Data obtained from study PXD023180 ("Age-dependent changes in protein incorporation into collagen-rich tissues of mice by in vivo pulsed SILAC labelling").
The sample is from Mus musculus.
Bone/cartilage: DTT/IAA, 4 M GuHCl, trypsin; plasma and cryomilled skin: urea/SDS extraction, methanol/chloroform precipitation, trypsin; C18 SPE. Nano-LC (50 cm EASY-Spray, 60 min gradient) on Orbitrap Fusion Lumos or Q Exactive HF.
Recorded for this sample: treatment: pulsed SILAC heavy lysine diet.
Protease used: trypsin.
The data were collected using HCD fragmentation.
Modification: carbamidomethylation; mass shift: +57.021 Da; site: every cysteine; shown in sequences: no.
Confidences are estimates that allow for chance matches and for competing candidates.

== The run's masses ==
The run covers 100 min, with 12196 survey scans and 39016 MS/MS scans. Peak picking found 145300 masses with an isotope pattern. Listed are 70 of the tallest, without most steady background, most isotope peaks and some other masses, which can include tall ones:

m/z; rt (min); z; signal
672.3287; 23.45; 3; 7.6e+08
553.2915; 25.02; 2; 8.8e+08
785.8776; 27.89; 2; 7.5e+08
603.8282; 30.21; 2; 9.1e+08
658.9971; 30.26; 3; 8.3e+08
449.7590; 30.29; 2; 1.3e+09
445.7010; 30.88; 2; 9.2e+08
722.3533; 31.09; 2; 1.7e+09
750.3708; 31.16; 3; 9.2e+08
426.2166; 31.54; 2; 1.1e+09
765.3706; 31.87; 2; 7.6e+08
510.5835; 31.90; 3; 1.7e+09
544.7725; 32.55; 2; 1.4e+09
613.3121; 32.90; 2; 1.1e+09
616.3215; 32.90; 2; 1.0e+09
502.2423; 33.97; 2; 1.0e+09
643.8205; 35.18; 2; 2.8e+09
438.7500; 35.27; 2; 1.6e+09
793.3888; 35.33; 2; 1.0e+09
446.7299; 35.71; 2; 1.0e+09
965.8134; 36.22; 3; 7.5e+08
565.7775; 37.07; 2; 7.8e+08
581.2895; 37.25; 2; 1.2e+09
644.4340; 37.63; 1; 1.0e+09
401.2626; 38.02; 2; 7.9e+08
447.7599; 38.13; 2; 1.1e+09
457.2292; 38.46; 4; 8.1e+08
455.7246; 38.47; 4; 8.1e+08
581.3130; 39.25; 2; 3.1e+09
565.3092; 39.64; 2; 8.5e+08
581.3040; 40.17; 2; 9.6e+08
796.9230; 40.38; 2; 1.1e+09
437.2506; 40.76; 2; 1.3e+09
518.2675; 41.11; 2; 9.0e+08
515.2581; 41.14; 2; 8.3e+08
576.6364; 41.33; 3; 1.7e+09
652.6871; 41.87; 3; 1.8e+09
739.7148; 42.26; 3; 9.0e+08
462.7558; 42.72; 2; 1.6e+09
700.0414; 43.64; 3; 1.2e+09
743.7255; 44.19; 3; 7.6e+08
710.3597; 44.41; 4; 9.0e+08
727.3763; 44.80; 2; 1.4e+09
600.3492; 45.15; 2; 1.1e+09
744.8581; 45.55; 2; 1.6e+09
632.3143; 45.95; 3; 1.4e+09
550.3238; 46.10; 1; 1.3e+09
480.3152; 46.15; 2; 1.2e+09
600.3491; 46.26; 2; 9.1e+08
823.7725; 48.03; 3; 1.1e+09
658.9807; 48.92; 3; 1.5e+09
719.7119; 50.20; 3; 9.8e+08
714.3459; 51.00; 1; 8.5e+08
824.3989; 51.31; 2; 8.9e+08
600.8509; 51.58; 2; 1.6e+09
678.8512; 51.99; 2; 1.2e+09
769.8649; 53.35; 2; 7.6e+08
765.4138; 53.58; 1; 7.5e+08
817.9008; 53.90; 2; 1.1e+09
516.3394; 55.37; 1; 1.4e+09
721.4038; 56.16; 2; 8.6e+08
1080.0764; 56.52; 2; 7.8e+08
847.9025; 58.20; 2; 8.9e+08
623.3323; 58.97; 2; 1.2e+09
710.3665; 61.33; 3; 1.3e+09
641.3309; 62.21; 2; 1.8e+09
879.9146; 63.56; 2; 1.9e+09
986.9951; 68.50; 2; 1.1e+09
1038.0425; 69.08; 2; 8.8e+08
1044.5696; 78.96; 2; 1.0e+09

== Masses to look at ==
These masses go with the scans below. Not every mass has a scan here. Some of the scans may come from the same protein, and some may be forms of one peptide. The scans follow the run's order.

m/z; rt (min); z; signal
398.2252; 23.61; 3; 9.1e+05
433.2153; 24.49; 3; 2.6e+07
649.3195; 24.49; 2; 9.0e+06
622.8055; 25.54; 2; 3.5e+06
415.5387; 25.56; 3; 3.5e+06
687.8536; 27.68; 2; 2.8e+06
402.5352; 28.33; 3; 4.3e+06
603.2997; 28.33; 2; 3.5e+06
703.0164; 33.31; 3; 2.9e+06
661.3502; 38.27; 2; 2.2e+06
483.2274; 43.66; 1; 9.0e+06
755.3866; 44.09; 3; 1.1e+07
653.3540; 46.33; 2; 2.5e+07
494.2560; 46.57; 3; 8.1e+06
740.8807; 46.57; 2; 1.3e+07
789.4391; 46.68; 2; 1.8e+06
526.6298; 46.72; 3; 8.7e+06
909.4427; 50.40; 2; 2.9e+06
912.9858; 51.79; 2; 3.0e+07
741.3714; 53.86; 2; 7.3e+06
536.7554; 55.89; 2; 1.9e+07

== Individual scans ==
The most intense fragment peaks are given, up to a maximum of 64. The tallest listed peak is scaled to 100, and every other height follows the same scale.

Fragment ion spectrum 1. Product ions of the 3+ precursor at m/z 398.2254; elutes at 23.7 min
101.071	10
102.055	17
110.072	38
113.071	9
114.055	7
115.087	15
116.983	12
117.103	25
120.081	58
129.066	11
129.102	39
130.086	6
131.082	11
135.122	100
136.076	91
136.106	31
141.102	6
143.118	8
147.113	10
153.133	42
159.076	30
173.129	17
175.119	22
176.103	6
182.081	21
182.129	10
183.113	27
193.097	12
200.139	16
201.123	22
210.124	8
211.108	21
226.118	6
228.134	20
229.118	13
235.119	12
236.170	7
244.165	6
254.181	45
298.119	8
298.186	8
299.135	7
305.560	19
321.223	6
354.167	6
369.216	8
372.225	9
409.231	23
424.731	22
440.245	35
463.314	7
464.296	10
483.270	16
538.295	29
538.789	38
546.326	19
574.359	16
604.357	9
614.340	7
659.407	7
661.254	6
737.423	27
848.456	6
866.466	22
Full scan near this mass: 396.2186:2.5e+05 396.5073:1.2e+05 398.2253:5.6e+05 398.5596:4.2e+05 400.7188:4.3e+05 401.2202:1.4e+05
Ranking:
* VQVEYK[Label:13C(6)]GETK[Label:13C(6)] - confident
From: Heat shock cognate 71 kDa protein (Hspa8, P63017)
Peak identities: [(153.133, "y1"), (254.181, "y2"), (440.245, "y4"), (574.359, "y5"), (737.423, "y6"), (369.216, "y6++"), (866.466, "y7"), (483.270, "y8++"), (228.134, "b2"), (135.122, "y1-H2O"), (136.106, "y1-NH3"), (236.170, "y2-H2O"), (183.113, "y3-H2O++"), (848.456, "y7-H2O"), (424.731, "y7-H2O++"), (538.295, "y9-H2O++"), (538.789, "y9-NH3++"), (210.124, "b2-H2O"), (211.108, "b2-NH3"), (200.139, "a2"), (201.123, "int VE-CO"), (229.118, "int VE"), (298.186, "int YK[Label:13C(6)]"), (101.071, "imm. Q"), (102.055, "imm. E"), (136.076, "imm. Y")]

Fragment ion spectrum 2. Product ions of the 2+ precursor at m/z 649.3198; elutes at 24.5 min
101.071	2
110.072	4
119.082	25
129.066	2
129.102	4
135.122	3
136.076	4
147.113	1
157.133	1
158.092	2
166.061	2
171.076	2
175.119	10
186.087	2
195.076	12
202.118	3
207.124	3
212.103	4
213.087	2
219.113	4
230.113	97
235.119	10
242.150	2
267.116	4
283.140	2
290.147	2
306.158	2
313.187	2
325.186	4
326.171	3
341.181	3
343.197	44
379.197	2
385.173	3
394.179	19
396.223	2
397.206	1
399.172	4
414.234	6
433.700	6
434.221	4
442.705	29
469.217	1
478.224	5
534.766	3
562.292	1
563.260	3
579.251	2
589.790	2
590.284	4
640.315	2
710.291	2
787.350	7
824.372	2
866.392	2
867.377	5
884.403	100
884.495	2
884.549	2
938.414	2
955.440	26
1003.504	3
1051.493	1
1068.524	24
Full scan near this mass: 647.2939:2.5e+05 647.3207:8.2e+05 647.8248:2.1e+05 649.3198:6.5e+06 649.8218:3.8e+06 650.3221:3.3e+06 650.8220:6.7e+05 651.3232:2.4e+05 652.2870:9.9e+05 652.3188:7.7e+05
Ranking:
* TQLAPHSEQMR - confident
From: Apolipoprotein A-I (Apoa1, Q00623)
Peak identities: [(175.119, "y1"), (306.158, "y2"), (434.221, "y3"), (563.260, "y4"), (787.350, "y6"), (394.179, "y6++"), (884.403, "y7"), (442.705, "y7++"), (955.440, "y8"), (478.224, "y8++"), (1068.524, "y9"), (534.766, "y9++"), (230.113, "b2"), (343.197, "b3"), (414.234, "b4"), (158.092, "y1-NH3"), (385.173, "y6-H2O++"), (866.392, "y7-H2O"), (867.377, "y7-NH3"), (433.700, "y7-H2O++"), (938.414, "y8-NH3"), (469.217, "y8-H2O++"), (1051.493, "y9-NH3"), (589.790, "y10-H2O++"), (590.284, "y10-NH3++"), (212.103, "b2-H2O"), (213.087, "b2-NH3"), (325.186, "b3-H2O"), (326.171, "b3-NH3"), (396.223, "b4-H2O"), (397.206, "b4-NH3"), (202.118, "a2"), (640.315, "precursor-H2O++"), (207.124, "int PH-CO"), (235.119, "int PH"), (242.150, "int QL"), (313.187, "int QLA"), (579.251, "int PHSEQ"), (710.291, "int PHSEQM"), (101.071, "imm. Q"), (110.072, "imm. H")]

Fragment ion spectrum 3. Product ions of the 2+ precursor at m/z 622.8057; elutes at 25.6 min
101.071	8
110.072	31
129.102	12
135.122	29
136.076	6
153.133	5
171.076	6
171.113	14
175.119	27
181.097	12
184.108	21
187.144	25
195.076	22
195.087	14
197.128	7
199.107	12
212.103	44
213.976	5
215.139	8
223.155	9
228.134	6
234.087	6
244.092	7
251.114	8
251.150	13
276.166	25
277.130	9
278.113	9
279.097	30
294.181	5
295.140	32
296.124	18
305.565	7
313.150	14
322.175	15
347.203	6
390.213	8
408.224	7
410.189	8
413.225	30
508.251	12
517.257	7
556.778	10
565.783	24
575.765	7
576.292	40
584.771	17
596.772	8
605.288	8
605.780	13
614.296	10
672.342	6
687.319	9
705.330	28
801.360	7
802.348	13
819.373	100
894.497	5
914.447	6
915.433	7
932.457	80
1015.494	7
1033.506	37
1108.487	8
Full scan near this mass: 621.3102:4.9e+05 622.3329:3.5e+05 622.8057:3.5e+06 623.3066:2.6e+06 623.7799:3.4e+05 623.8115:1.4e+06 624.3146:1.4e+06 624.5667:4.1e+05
Ranking:
* NPTLNEYHTR - confident
From: Apolipoprotein A-I (Apoa1, Q00623)
Peak identities: [(175.119, "y1"), (276.166, "y2"), (413.225, "y3"), (576.292, "y4"), (705.330, "y5"), (819.373, "y6"), (410.189, "y6++"), (932.457, "y7"), (1033.506, "y8"), (517.257, "y8++"), (565.783, "y9++"), (212.103, "b2"), (313.150, "b3"), (687.319, "y5-H2O"), (801.360, "y6-H2O"), (802.348, "y6-NH3"), (914.447, "y7-H2O"), (915.433, "y7-NH3"), (1015.494, "y8-H2O"), (508.251, "y8-H2O++"), (556.778, "y9-H2O++"), (195.076, "b2-NH3"), (295.140, "b3-H2O"), (296.124, "b3-NH3"), (408.224, "b4-H2O"), (184.108, "a2"), (614.296, "precursor-NH3++"), (171.113, "int PT-CO"), (181.097, "int PT-H2O"), (187.144, "int TL-CO"), (197.128, "int TL-H2O"), (199.107, "int PT"), (215.139, "int TL"), (228.134, "int LN"), (244.092, "int NE"), (110.072, "imm. H"), (136.076, "imm. Y")]

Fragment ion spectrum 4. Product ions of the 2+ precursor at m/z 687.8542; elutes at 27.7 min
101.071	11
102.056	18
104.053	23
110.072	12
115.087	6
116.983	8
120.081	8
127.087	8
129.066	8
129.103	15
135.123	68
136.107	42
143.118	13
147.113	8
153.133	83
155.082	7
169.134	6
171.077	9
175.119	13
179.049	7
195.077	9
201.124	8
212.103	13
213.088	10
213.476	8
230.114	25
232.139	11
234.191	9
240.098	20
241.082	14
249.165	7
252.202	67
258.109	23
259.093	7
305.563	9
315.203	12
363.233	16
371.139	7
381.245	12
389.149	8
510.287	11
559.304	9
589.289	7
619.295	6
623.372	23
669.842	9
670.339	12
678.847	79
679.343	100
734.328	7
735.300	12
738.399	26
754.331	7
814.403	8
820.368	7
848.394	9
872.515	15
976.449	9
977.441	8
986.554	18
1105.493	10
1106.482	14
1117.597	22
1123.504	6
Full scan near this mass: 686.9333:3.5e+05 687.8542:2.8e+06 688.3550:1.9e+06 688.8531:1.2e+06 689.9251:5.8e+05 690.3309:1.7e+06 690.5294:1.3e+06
Ranking:
* QEMNK[Label:13C(6)]DLEEVK[Label:13C(6)] - confident
From: Apolipoprotein A-I (Apoa1, Q00623)
Peak identities: [(153.133, "y1"), (252.202, "y2"), (381.245, "y3"), (510.287, "y4"), (623.372, "y5"), (738.399, "y6"), (872.515, "y7"), (986.554, "y8"), (1117.597, "y9"), (559.304, "y9++"), (258.109, "b2"), (389.149, "b3"), (1123.504, "b9"), (135.123, "y1-H2O"), (136.107, "y1-NH3"), (234.191, "y2-H2O"), (363.233, "y3-H2O"), (240.098, "b2-H2O"), (241.082, "b2-NH3"), (371.139, "b3-H2O"), (619.295, "b5-H2O"), (734.328, "b6-H2O"), (848.394, "b7-NH3"), (976.449, "b8-H2O"), (977.441, "b8-NH3"), (1105.493, "b9-H2O"), (1106.482, "b9-NH3"), (101.071, "a1"), (230.114, "a2"), (678.847, "precursor-H2O++"), (679.343, "precursor-NH3++"), (249.165, "int NK[Label:13C(6)]"), (259.093, "int EE"), (102.056, "imm. E"), (104.053, "imm. M")]

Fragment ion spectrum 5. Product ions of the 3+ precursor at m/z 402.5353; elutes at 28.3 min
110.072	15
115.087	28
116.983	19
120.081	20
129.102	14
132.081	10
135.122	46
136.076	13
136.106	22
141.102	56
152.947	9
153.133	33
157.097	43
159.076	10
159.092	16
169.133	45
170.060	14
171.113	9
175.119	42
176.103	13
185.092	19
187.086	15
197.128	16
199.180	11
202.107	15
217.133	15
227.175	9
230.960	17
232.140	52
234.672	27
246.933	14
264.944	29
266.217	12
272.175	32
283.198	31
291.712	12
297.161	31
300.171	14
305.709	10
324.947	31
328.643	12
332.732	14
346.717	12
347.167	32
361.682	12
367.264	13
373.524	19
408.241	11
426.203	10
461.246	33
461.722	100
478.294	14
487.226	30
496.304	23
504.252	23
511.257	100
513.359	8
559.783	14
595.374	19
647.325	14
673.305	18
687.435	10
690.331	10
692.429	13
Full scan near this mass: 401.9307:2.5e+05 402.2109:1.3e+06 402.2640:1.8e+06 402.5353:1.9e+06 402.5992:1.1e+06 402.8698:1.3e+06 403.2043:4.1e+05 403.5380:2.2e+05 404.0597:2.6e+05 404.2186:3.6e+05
Ranking:
* SPVAEEFRDR - confident
From: Apolipoprotein A-I (Apoa1, Q00623)
Peak identities: [(175.119, "y1"), (297.161, "y4++"), (361.682, "y5++"), (426.203, "y6++"), (461.722, "y7++"), (511.257, "y8++"), (559.783, "y9++"), (373.524, "y9+++"), (185.092, "b2"), (157.097, "a2"), (120.081, "imm. F")]

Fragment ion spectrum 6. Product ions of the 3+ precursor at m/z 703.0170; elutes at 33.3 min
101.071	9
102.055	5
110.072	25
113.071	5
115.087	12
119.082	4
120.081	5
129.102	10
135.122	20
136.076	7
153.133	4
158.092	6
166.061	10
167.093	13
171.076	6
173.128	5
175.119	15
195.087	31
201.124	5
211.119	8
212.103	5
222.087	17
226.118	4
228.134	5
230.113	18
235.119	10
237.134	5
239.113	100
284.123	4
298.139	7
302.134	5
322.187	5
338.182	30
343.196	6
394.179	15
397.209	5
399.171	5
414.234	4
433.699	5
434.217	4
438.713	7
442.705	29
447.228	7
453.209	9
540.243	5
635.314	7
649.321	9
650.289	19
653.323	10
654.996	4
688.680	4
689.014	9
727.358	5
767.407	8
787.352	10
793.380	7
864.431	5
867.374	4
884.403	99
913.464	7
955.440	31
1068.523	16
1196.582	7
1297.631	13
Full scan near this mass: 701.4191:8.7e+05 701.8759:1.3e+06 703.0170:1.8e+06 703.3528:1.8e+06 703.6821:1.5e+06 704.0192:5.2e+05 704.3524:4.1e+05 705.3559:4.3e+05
Compared with scan 2, the neutral mass is about 809.40 Da heavier. Shared peaks include that scan's y1, y3, y6, y6++, y7, y7++, y8 and y9.
Ranking:
* THVDSLR[Deamidated]TQLAPHSEQMR - probable
From: Apolipoprotein A-I (Apoa1, Q00623)
Peak identities: [(175.119, "y1"), (434.217, "y3"), (650.289, "y5"), (787.352, "y6"), (394.179, "y6++"), (884.403, "y7"), (442.705, "y7++"), (955.440, "y8"), (1068.523, "y9"), (1196.582, "y10"), (1297.631, "y11"), (649.321, "y11++"), (239.113, "b2"), (338.182, "b3"), (453.209, "b4"), (540.243, "b5"), (653.323, "b6"), (158.092, "y1-NH3"), (867.374, "y7-NH3"), (433.699, "y7-H2O++"), (635.314, "b6-H2O"), (793.380, "b7-NH3"), (447.228, "b8-H2O++"), (211.119, "a2"), (173.128, "int SL-CO"), (201.124, "int SL"), (212.103, "int TQ-H2O"), (230.113, "int TQ"), (235.119, "int PH"), (237.134, "int HV"), (284.123, "int VDS-H2O"), (302.134, "int VDS"), (343.196, "int TQL"), (414.234, "int TQLA"), (101.071, "imm. Q"), (102.055, "imm. E"), (110.072, "imm. H")]

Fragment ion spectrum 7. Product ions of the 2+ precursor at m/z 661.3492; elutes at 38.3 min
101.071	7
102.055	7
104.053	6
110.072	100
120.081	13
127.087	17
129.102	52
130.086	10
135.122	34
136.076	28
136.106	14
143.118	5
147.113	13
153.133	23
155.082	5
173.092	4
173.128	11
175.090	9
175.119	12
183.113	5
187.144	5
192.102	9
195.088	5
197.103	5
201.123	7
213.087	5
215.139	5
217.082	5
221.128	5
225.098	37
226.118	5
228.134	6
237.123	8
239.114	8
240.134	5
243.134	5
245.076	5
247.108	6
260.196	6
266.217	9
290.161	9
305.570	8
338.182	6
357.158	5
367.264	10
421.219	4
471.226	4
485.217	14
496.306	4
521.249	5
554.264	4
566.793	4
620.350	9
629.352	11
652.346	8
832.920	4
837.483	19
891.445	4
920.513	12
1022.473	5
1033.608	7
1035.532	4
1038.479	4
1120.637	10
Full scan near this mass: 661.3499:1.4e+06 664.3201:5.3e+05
Ranking:
* HSLM[Oxidation]PMLETLK[Label:13C(6)] - confident
From: Apolipoprotein A-I (Apoa1, Q00623)
Peak identities: [(153.133, "y1"), (266.217, "y2"), (367.264, "y3"), (496.306, "y4"), (837.483, "y7"), (225.098, "b2"), (338.182, "b3"), (485.217, "b4"), (357.158, "b6++"), (135.122, "y1-H2O"), (136.106, "y1-NH3"), (1033.608, "y9-CH4SO"), (1120.637, "y10-CH4SO"), (421.219, "b4-CH4SO"), (1038.479, "b9-H2O"), (197.103, "a2"), (629.352, "precursor-CH4SO++"), (652.346, "precursor-H2O++"), (471.226, "int PMLE"), (102.055, "imm. E"), (104.053, "imm. M"), (110.072, "imm. H")]

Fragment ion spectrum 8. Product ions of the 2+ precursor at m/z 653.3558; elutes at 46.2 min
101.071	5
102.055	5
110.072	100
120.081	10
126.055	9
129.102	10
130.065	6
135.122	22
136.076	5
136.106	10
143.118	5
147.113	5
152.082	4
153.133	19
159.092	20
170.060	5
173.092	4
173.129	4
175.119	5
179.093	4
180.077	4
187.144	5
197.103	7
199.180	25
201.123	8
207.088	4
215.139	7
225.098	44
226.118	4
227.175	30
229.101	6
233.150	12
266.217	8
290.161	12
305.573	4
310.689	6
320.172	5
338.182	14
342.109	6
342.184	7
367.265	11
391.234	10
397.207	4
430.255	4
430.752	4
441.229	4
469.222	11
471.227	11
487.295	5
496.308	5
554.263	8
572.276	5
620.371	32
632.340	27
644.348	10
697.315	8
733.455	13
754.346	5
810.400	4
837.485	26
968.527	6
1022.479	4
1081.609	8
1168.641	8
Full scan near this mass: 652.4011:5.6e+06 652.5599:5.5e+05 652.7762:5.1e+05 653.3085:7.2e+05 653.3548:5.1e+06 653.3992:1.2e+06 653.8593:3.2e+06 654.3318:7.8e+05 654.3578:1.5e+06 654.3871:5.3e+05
Relative to scan 7, the neutral mass is about 15.99 Da lighter. Shared peaks include scan 7's b2, b3, y1, y2, y3, y4 and y7. Moved by the same mass: scan 7's b4 to 469.222.
Ranking:
* HSLMPMLETLK[Label:13C(6)] - confident
From: Apolipoprotein A-I (Apoa1, Q00623)
Peak identities: [(153.133, "y1"), (266.217, "y2"), (367.265, "y3"), (496.308, "y4"), (837.485, "y7"), (968.527, "y8"), (1081.609, "y9"), (1168.641, "y10"), (225.098, "b2"), (338.182, "b3"), (469.222, "b4"), (697.315, "b6"), (810.400, "b7"), (135.122, "y1-H2O"), (136.106, "y1-NH3"), (207.088, "b2-H2O"), (320.172, "b3-H2O"), (1022.479, "b9-H2O"), (197.103, "a2"), (441.229, "a4"), (644.348, "precursor-H2O++"), (173.129, "int SL-CO"), (187.144, "int TL-CO"), (201.123, "int SL"), (215.139, "int TL"), (229.101, "int MP"), (342.184, "int LMP"), (471.227, "int PMLE"), (572.276, "int PMLET"), (102.055, "imm. E"), (110.072, "imm. H")]

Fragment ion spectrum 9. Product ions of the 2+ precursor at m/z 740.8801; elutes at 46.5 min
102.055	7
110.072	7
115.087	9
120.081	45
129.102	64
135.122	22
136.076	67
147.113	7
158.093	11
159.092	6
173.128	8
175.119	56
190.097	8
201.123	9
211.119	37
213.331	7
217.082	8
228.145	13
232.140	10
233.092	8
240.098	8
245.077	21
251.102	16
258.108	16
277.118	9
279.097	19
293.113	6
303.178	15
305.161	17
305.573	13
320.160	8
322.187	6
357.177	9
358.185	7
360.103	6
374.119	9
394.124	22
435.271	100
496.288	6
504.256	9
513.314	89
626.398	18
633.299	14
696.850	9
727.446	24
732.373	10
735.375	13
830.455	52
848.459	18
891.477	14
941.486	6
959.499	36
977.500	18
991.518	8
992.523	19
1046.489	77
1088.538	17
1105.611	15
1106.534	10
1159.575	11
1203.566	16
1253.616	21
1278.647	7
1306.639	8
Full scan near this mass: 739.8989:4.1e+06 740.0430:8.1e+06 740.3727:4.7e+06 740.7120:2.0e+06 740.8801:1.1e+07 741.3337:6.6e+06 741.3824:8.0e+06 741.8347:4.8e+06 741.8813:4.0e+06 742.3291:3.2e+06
Ranking:
* ARFEELNADLFR - confident
From: Heat shock cognate 71 kDa protein (Hspa8, P63017) (or a close relative)
Peak identities: [(175.119, "y1"), (322.187, "y2"), (435.271, "y3"), (735.375, "y6"), (848.459, "y7"), (977.500, "y8"), (1253.616, "y10"), (228.145, "b2"), (504.256, "b4"), (633.299, "b5"), (1046.489, "b9"), (1159.575, "b10"), (1306.639, "b11"), (158.093, "y1-NH3"), (305.161, "y2-NH3"), (830.455, "y7-H2O"), (959.499, "y8-H2O"), (1088.538, "y9-H2O"), (696.850, "y11-NH3++"), (211.119, "b2-NH3"), (358.185, "b3-NH3"), (1278.647, "a11"), (732.373, "precursor-NH3++"), (277.118, "int FE"), (357.177, "int ELN"), (102.055, "imm. E"), (120.081, "imm. F")]

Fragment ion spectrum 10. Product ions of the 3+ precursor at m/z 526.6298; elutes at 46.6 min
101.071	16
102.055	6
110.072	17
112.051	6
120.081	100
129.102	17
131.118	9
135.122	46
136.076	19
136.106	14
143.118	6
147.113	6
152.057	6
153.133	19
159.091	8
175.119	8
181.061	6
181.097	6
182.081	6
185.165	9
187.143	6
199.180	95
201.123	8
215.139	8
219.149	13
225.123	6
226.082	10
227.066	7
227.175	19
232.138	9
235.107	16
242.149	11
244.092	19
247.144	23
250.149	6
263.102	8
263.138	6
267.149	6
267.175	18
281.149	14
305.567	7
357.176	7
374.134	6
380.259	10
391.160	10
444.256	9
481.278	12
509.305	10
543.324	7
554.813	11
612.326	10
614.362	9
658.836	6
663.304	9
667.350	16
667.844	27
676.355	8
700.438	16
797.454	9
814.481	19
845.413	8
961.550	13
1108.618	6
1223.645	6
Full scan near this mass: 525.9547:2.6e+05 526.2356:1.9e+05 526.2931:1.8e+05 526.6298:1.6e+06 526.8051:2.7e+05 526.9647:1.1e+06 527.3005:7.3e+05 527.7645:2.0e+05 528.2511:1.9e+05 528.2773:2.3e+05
Ranking:
* LLQDFFNGK[Label:13C(6)]ELNK[Label:13C(6)] - confident
From: Heat shock cognate 71 kDa protein (Hspa8, P63017) (or a close relative)
Peak identities: [(153.133, "y1"), (267.175, "y2"), (380.259, "y3"), (509.305, "y4"), (700.438, "y6"), (814.481, "y7"), (961.550, "y8"), (481.278, "y8++"), (1108.618, "y9"), (554.813, "y9++"), (1223.645, "y10"), (612.326, "y10++"), (676.355, "y11++"), (227.175, "b2"), (135.122, "y1-H2O"), (136.106, "y1-NH3"), (250.149, "y2-NH3"), (797.454, "y7-NH3"), (667.350, "y11-H2O++"), (667.844, "y11-NH3++"), (199.180, "a2"), (235.107, "int DF-CO"), (242.149, "int LQ"), (244.092, "int QD"), (263.102, "int DF"), (357.176, "int LQD"), (391.160, "int QDF"), (101.071, "imm. Q"), (102.055, "imm. E"), (120.081, "imm. F")]

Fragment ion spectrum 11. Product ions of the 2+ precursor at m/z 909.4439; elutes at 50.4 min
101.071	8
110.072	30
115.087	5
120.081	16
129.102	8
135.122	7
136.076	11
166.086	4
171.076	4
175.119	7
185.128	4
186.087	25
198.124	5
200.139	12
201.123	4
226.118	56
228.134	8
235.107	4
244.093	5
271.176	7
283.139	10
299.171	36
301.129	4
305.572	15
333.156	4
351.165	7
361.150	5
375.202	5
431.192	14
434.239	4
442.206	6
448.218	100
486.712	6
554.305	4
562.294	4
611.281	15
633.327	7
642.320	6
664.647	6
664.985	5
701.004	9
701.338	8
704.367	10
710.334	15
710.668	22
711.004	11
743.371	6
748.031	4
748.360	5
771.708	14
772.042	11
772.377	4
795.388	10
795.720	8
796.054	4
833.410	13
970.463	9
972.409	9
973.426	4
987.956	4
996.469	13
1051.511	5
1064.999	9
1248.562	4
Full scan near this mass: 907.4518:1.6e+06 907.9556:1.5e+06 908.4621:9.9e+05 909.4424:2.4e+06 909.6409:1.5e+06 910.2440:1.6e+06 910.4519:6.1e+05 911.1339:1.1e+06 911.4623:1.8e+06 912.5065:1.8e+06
Ranking:
* NLFEDQNTLTSICEK[Label:13C(6)] - possible
* ANVTRGAQENGTGQATSR - unlikely
From: Exportin-2 (Cse1l, Q9ERK4), if the peptide is right
Peak identities (top candidate): [(442.206, "y3"), (642.320, "y5"), (743.371, "y6"), (228.134, "b2"), (375.202, "b3"), (135.122, "y1-H2O"), (200.139, "a2"), (101.071, "imm. Q"), (120.081, "imm. F")]

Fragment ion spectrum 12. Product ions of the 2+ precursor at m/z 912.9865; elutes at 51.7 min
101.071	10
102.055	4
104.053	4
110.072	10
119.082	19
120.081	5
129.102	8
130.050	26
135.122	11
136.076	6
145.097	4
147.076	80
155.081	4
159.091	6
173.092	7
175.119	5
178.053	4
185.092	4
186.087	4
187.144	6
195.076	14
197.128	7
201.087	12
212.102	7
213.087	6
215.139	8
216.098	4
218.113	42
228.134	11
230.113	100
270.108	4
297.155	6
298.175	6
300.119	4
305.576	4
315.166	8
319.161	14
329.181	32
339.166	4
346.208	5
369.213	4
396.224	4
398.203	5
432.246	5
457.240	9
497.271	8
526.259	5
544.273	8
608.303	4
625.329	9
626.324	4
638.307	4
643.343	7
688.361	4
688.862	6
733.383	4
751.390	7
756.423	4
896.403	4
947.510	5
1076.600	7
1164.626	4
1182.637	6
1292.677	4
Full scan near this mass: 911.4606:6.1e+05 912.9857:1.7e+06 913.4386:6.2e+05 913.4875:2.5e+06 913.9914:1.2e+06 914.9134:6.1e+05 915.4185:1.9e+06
Ranking:
* TQVQSVIDK[Label:13C(6)]ASETLTAQ - confident
From: Apolipoprotein A-I (Apoa1, Q00623)
Peak identities: [(147.076, "y1"), (218.113, "y2"), (319.161, "y3"), (432.246, "y4"), (1182.637, "y11"), (230.113, "b2"), (329.181, "b3"), (457.240, "b4"), (544.273, "b5"), (643.343, "b6"), (756.423, "b7"), (1076.600, "b10"), (1292.677, "b12"), (130.050, "y1-NH3"), (201.087, "y2-NH3"), (1164.626, "y11-H2O"), (212.102, "b2-H2O"), (213.087, "b2-NH3"), (526.259, "b5-H2O"), (625.329, "b6-H2O"), (688.361, "b13-H2O++"), (145.097, "int TA-CO"), (155.081, "int TA-H2O"), (173.092, "int TA"), (187.144, "int TL-CO"), (197.128, "int TL-H2O"), (215.139, "int TL"), (216.098, "int QS"), (228.134, "int QV"), (297.155, "int VQS-H2O"), (315.166, "int VQS"), (101.071, "imm. Q"), (102.055, "imm. E"), (688.862, "b13-H2O++ M+1")]

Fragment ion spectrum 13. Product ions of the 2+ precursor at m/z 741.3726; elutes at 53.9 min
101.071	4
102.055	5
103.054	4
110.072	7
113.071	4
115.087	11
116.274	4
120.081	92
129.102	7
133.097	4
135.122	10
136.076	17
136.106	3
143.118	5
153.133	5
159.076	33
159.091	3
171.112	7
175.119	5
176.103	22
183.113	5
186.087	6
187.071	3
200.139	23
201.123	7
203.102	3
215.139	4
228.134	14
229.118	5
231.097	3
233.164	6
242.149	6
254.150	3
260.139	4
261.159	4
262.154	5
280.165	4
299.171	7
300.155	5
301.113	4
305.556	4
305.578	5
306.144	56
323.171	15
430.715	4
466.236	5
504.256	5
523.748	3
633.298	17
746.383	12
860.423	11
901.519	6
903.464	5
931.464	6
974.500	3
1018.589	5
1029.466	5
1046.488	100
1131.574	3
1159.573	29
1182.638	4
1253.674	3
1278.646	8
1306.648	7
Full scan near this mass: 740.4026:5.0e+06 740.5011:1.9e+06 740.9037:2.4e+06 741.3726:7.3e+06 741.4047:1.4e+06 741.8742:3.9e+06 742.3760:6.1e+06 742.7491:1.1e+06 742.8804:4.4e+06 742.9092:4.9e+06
Compared with scan 9, the neutral mass is about 0.99 Da heavier. Recurring here: scan 9's b4, b5, b9, b10 and b11. Moved by the same mass: scan 9's y1 to 176.103, y2 to 323.171.
Ranking:
* ARFEELNADLFR[Deamidated] - probable
From: Heat shock cognate 71 kDa protein (Hspa8, P63017) (or a close relative)
Peak identities: [(176.103, "y1"), (323.171, "y2"), (504.256, "b4"), (633.298, "b5"), (746.383, "b6"), (860.423, "b7"), (430.715, "b7++"), (931.464, "b8"), (466.236, "b8++"), (1046.488, "b9"), (523.748, "b9++"), (1159.573, "b10"), (1306.648, "b11"), (159.076, "y1-NH3"), (306.144, "y2-NH3"), (1029.466, "b9-NH3"), (903.464, "a8"), (1131.574, "a10"), (1278.646, "a11"), (186.087, "int NA"), (187.071, "int AD"), (200.139, "int LN-CO"), (201.123, "int DL-CO"), (228.134, "int LN"), (229.118, "int DL"), (233.164, "int LF-CO"), (261.159, "int LF"), (299.171, "int LNA"), (300.155, "int ADL"), (301.113, "int NAD"), (102.055, "imm. E"), (120.081, "imm. F")]

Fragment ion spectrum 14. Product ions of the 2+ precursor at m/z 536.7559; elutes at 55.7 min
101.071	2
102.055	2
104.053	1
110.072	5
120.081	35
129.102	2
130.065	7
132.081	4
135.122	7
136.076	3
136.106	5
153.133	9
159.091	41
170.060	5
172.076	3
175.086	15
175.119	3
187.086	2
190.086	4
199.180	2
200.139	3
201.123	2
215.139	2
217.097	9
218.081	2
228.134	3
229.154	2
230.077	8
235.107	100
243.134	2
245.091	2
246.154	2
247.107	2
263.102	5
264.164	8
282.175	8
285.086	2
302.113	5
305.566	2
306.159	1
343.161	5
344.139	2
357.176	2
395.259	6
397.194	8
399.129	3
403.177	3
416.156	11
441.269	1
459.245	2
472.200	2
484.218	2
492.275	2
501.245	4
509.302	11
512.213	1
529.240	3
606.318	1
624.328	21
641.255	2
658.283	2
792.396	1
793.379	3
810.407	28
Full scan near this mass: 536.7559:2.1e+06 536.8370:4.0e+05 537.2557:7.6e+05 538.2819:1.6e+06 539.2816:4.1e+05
Ranking:
* DFWDNLEK[Label:13C(6)] - confident
From: Apolipoprotein A-I (Apoa1, Q00623)
Peak identities: [(153.133, "y1"), (282.175, "y2"), (395.259, "y3"), (509.302, "y4"), (624.328, "y5"), (810.407, "y6"), (263.102, "b2"), (135.122, "y1-H2O"), (136.106, "y1-NH3"), (264.164, "y2-H2O"), (492.275, "y4-NH3"), (606.318, "y5-H2O"), (792.396, "y6-H2O"), (793.379, "y6-NH3"), (397.194, "y6-NH3++"), (245.091, "b2-H2O"), (235.107, "a2"), (200.139, "int NL-CO"), (215.139, "int LE-CO"), (228.134, "int NL"), (230.077, "int DN"), (243.134, "int LE"), (302.113, "int WD"), (343.161, "int DNL"), (357.176, "int NLE"), (416.156, "int WDN"), (472.200, "int DNLE"), (529.240, "int WDNL"), (102.055, "imm. E"), (120.081, "imm. F"), (159.091, "imm. W")]

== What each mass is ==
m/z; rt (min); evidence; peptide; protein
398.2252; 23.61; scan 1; VQVEYK[Label:13C(6)]GETK[Label:13C(6)]; Hspa8
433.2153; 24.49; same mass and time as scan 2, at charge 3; TQLAPHSEQMR; Apoa1
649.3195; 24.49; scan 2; TQLAPHSEQMR; Apoa1
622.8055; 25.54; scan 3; NPTLNEYHTR; Apoa1
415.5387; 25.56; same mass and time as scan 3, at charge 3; NPTLNEYHTR; Apoa1
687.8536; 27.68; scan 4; QEMNK[Label:13C(6)]DLEEVK[Label:13C(6)]; Apoa1
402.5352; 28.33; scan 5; SPVAEEFRDR; Apoa1
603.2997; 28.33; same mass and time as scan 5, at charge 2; SPVAEEFRDR; Apoa1
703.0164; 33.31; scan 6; THVDSLR[Deamidated]TQLAPHSEQMR; Apoa1
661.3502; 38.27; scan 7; HSLM[Oxidation]PMLETLK[Label:13C(6)]; Apoa1
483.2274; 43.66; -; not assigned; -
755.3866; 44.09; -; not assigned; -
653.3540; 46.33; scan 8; HSLMPMLETLK[Label:13C(6)]; Apoa1
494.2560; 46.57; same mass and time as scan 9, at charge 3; ARFEELNADLFR; Hspa8 (or a close relative)
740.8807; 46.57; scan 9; ARFEELNADLFR; Hspa8 (or a close relative)
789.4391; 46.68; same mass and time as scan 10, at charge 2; LLQDFFNGK[Label:13C(6)]ELNK[Label:13C(6)]; Hspa8 (or a close relative)
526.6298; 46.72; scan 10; LLQDFFNGK[Label:13C(6)]ELNK[Label:13C(6)]; Hspa8 (or a close relative)
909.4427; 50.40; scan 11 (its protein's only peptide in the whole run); NLFEDQNTLTSICEK[Label:13C(6)] (only a guess); Cse1l, if the peptide is right (rests on one peptide)
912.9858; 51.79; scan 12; TQVQSVIDK[Label:13C(6)]ASETLTAQ; Apoa1
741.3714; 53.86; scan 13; ARFEELNADLFR[Deamidated]; Hspa8 (or a close relative)
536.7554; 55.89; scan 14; DFWDNLEK[Label:13C(6)]; Apoa1

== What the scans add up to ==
- Scans 1, 9, 10 and 13: 3 peptides of Heat shock cognate 71 kDa protein (Hspa8, P63017). These scans cover residues 103-112, 300-311 and 349-361 of its 646 residues. 2 of the peptides could also come from a close relative.
- Scans 2, 3, 4, 5, 6, 7, 8, 12 and 14: 8 peptides of Apolipoprotein A-I (Apoa1, Q00623). These scans cover residues 93-100, 107-117, 165-174, 177-194, 207-216 and 237-264 of its 264 residues.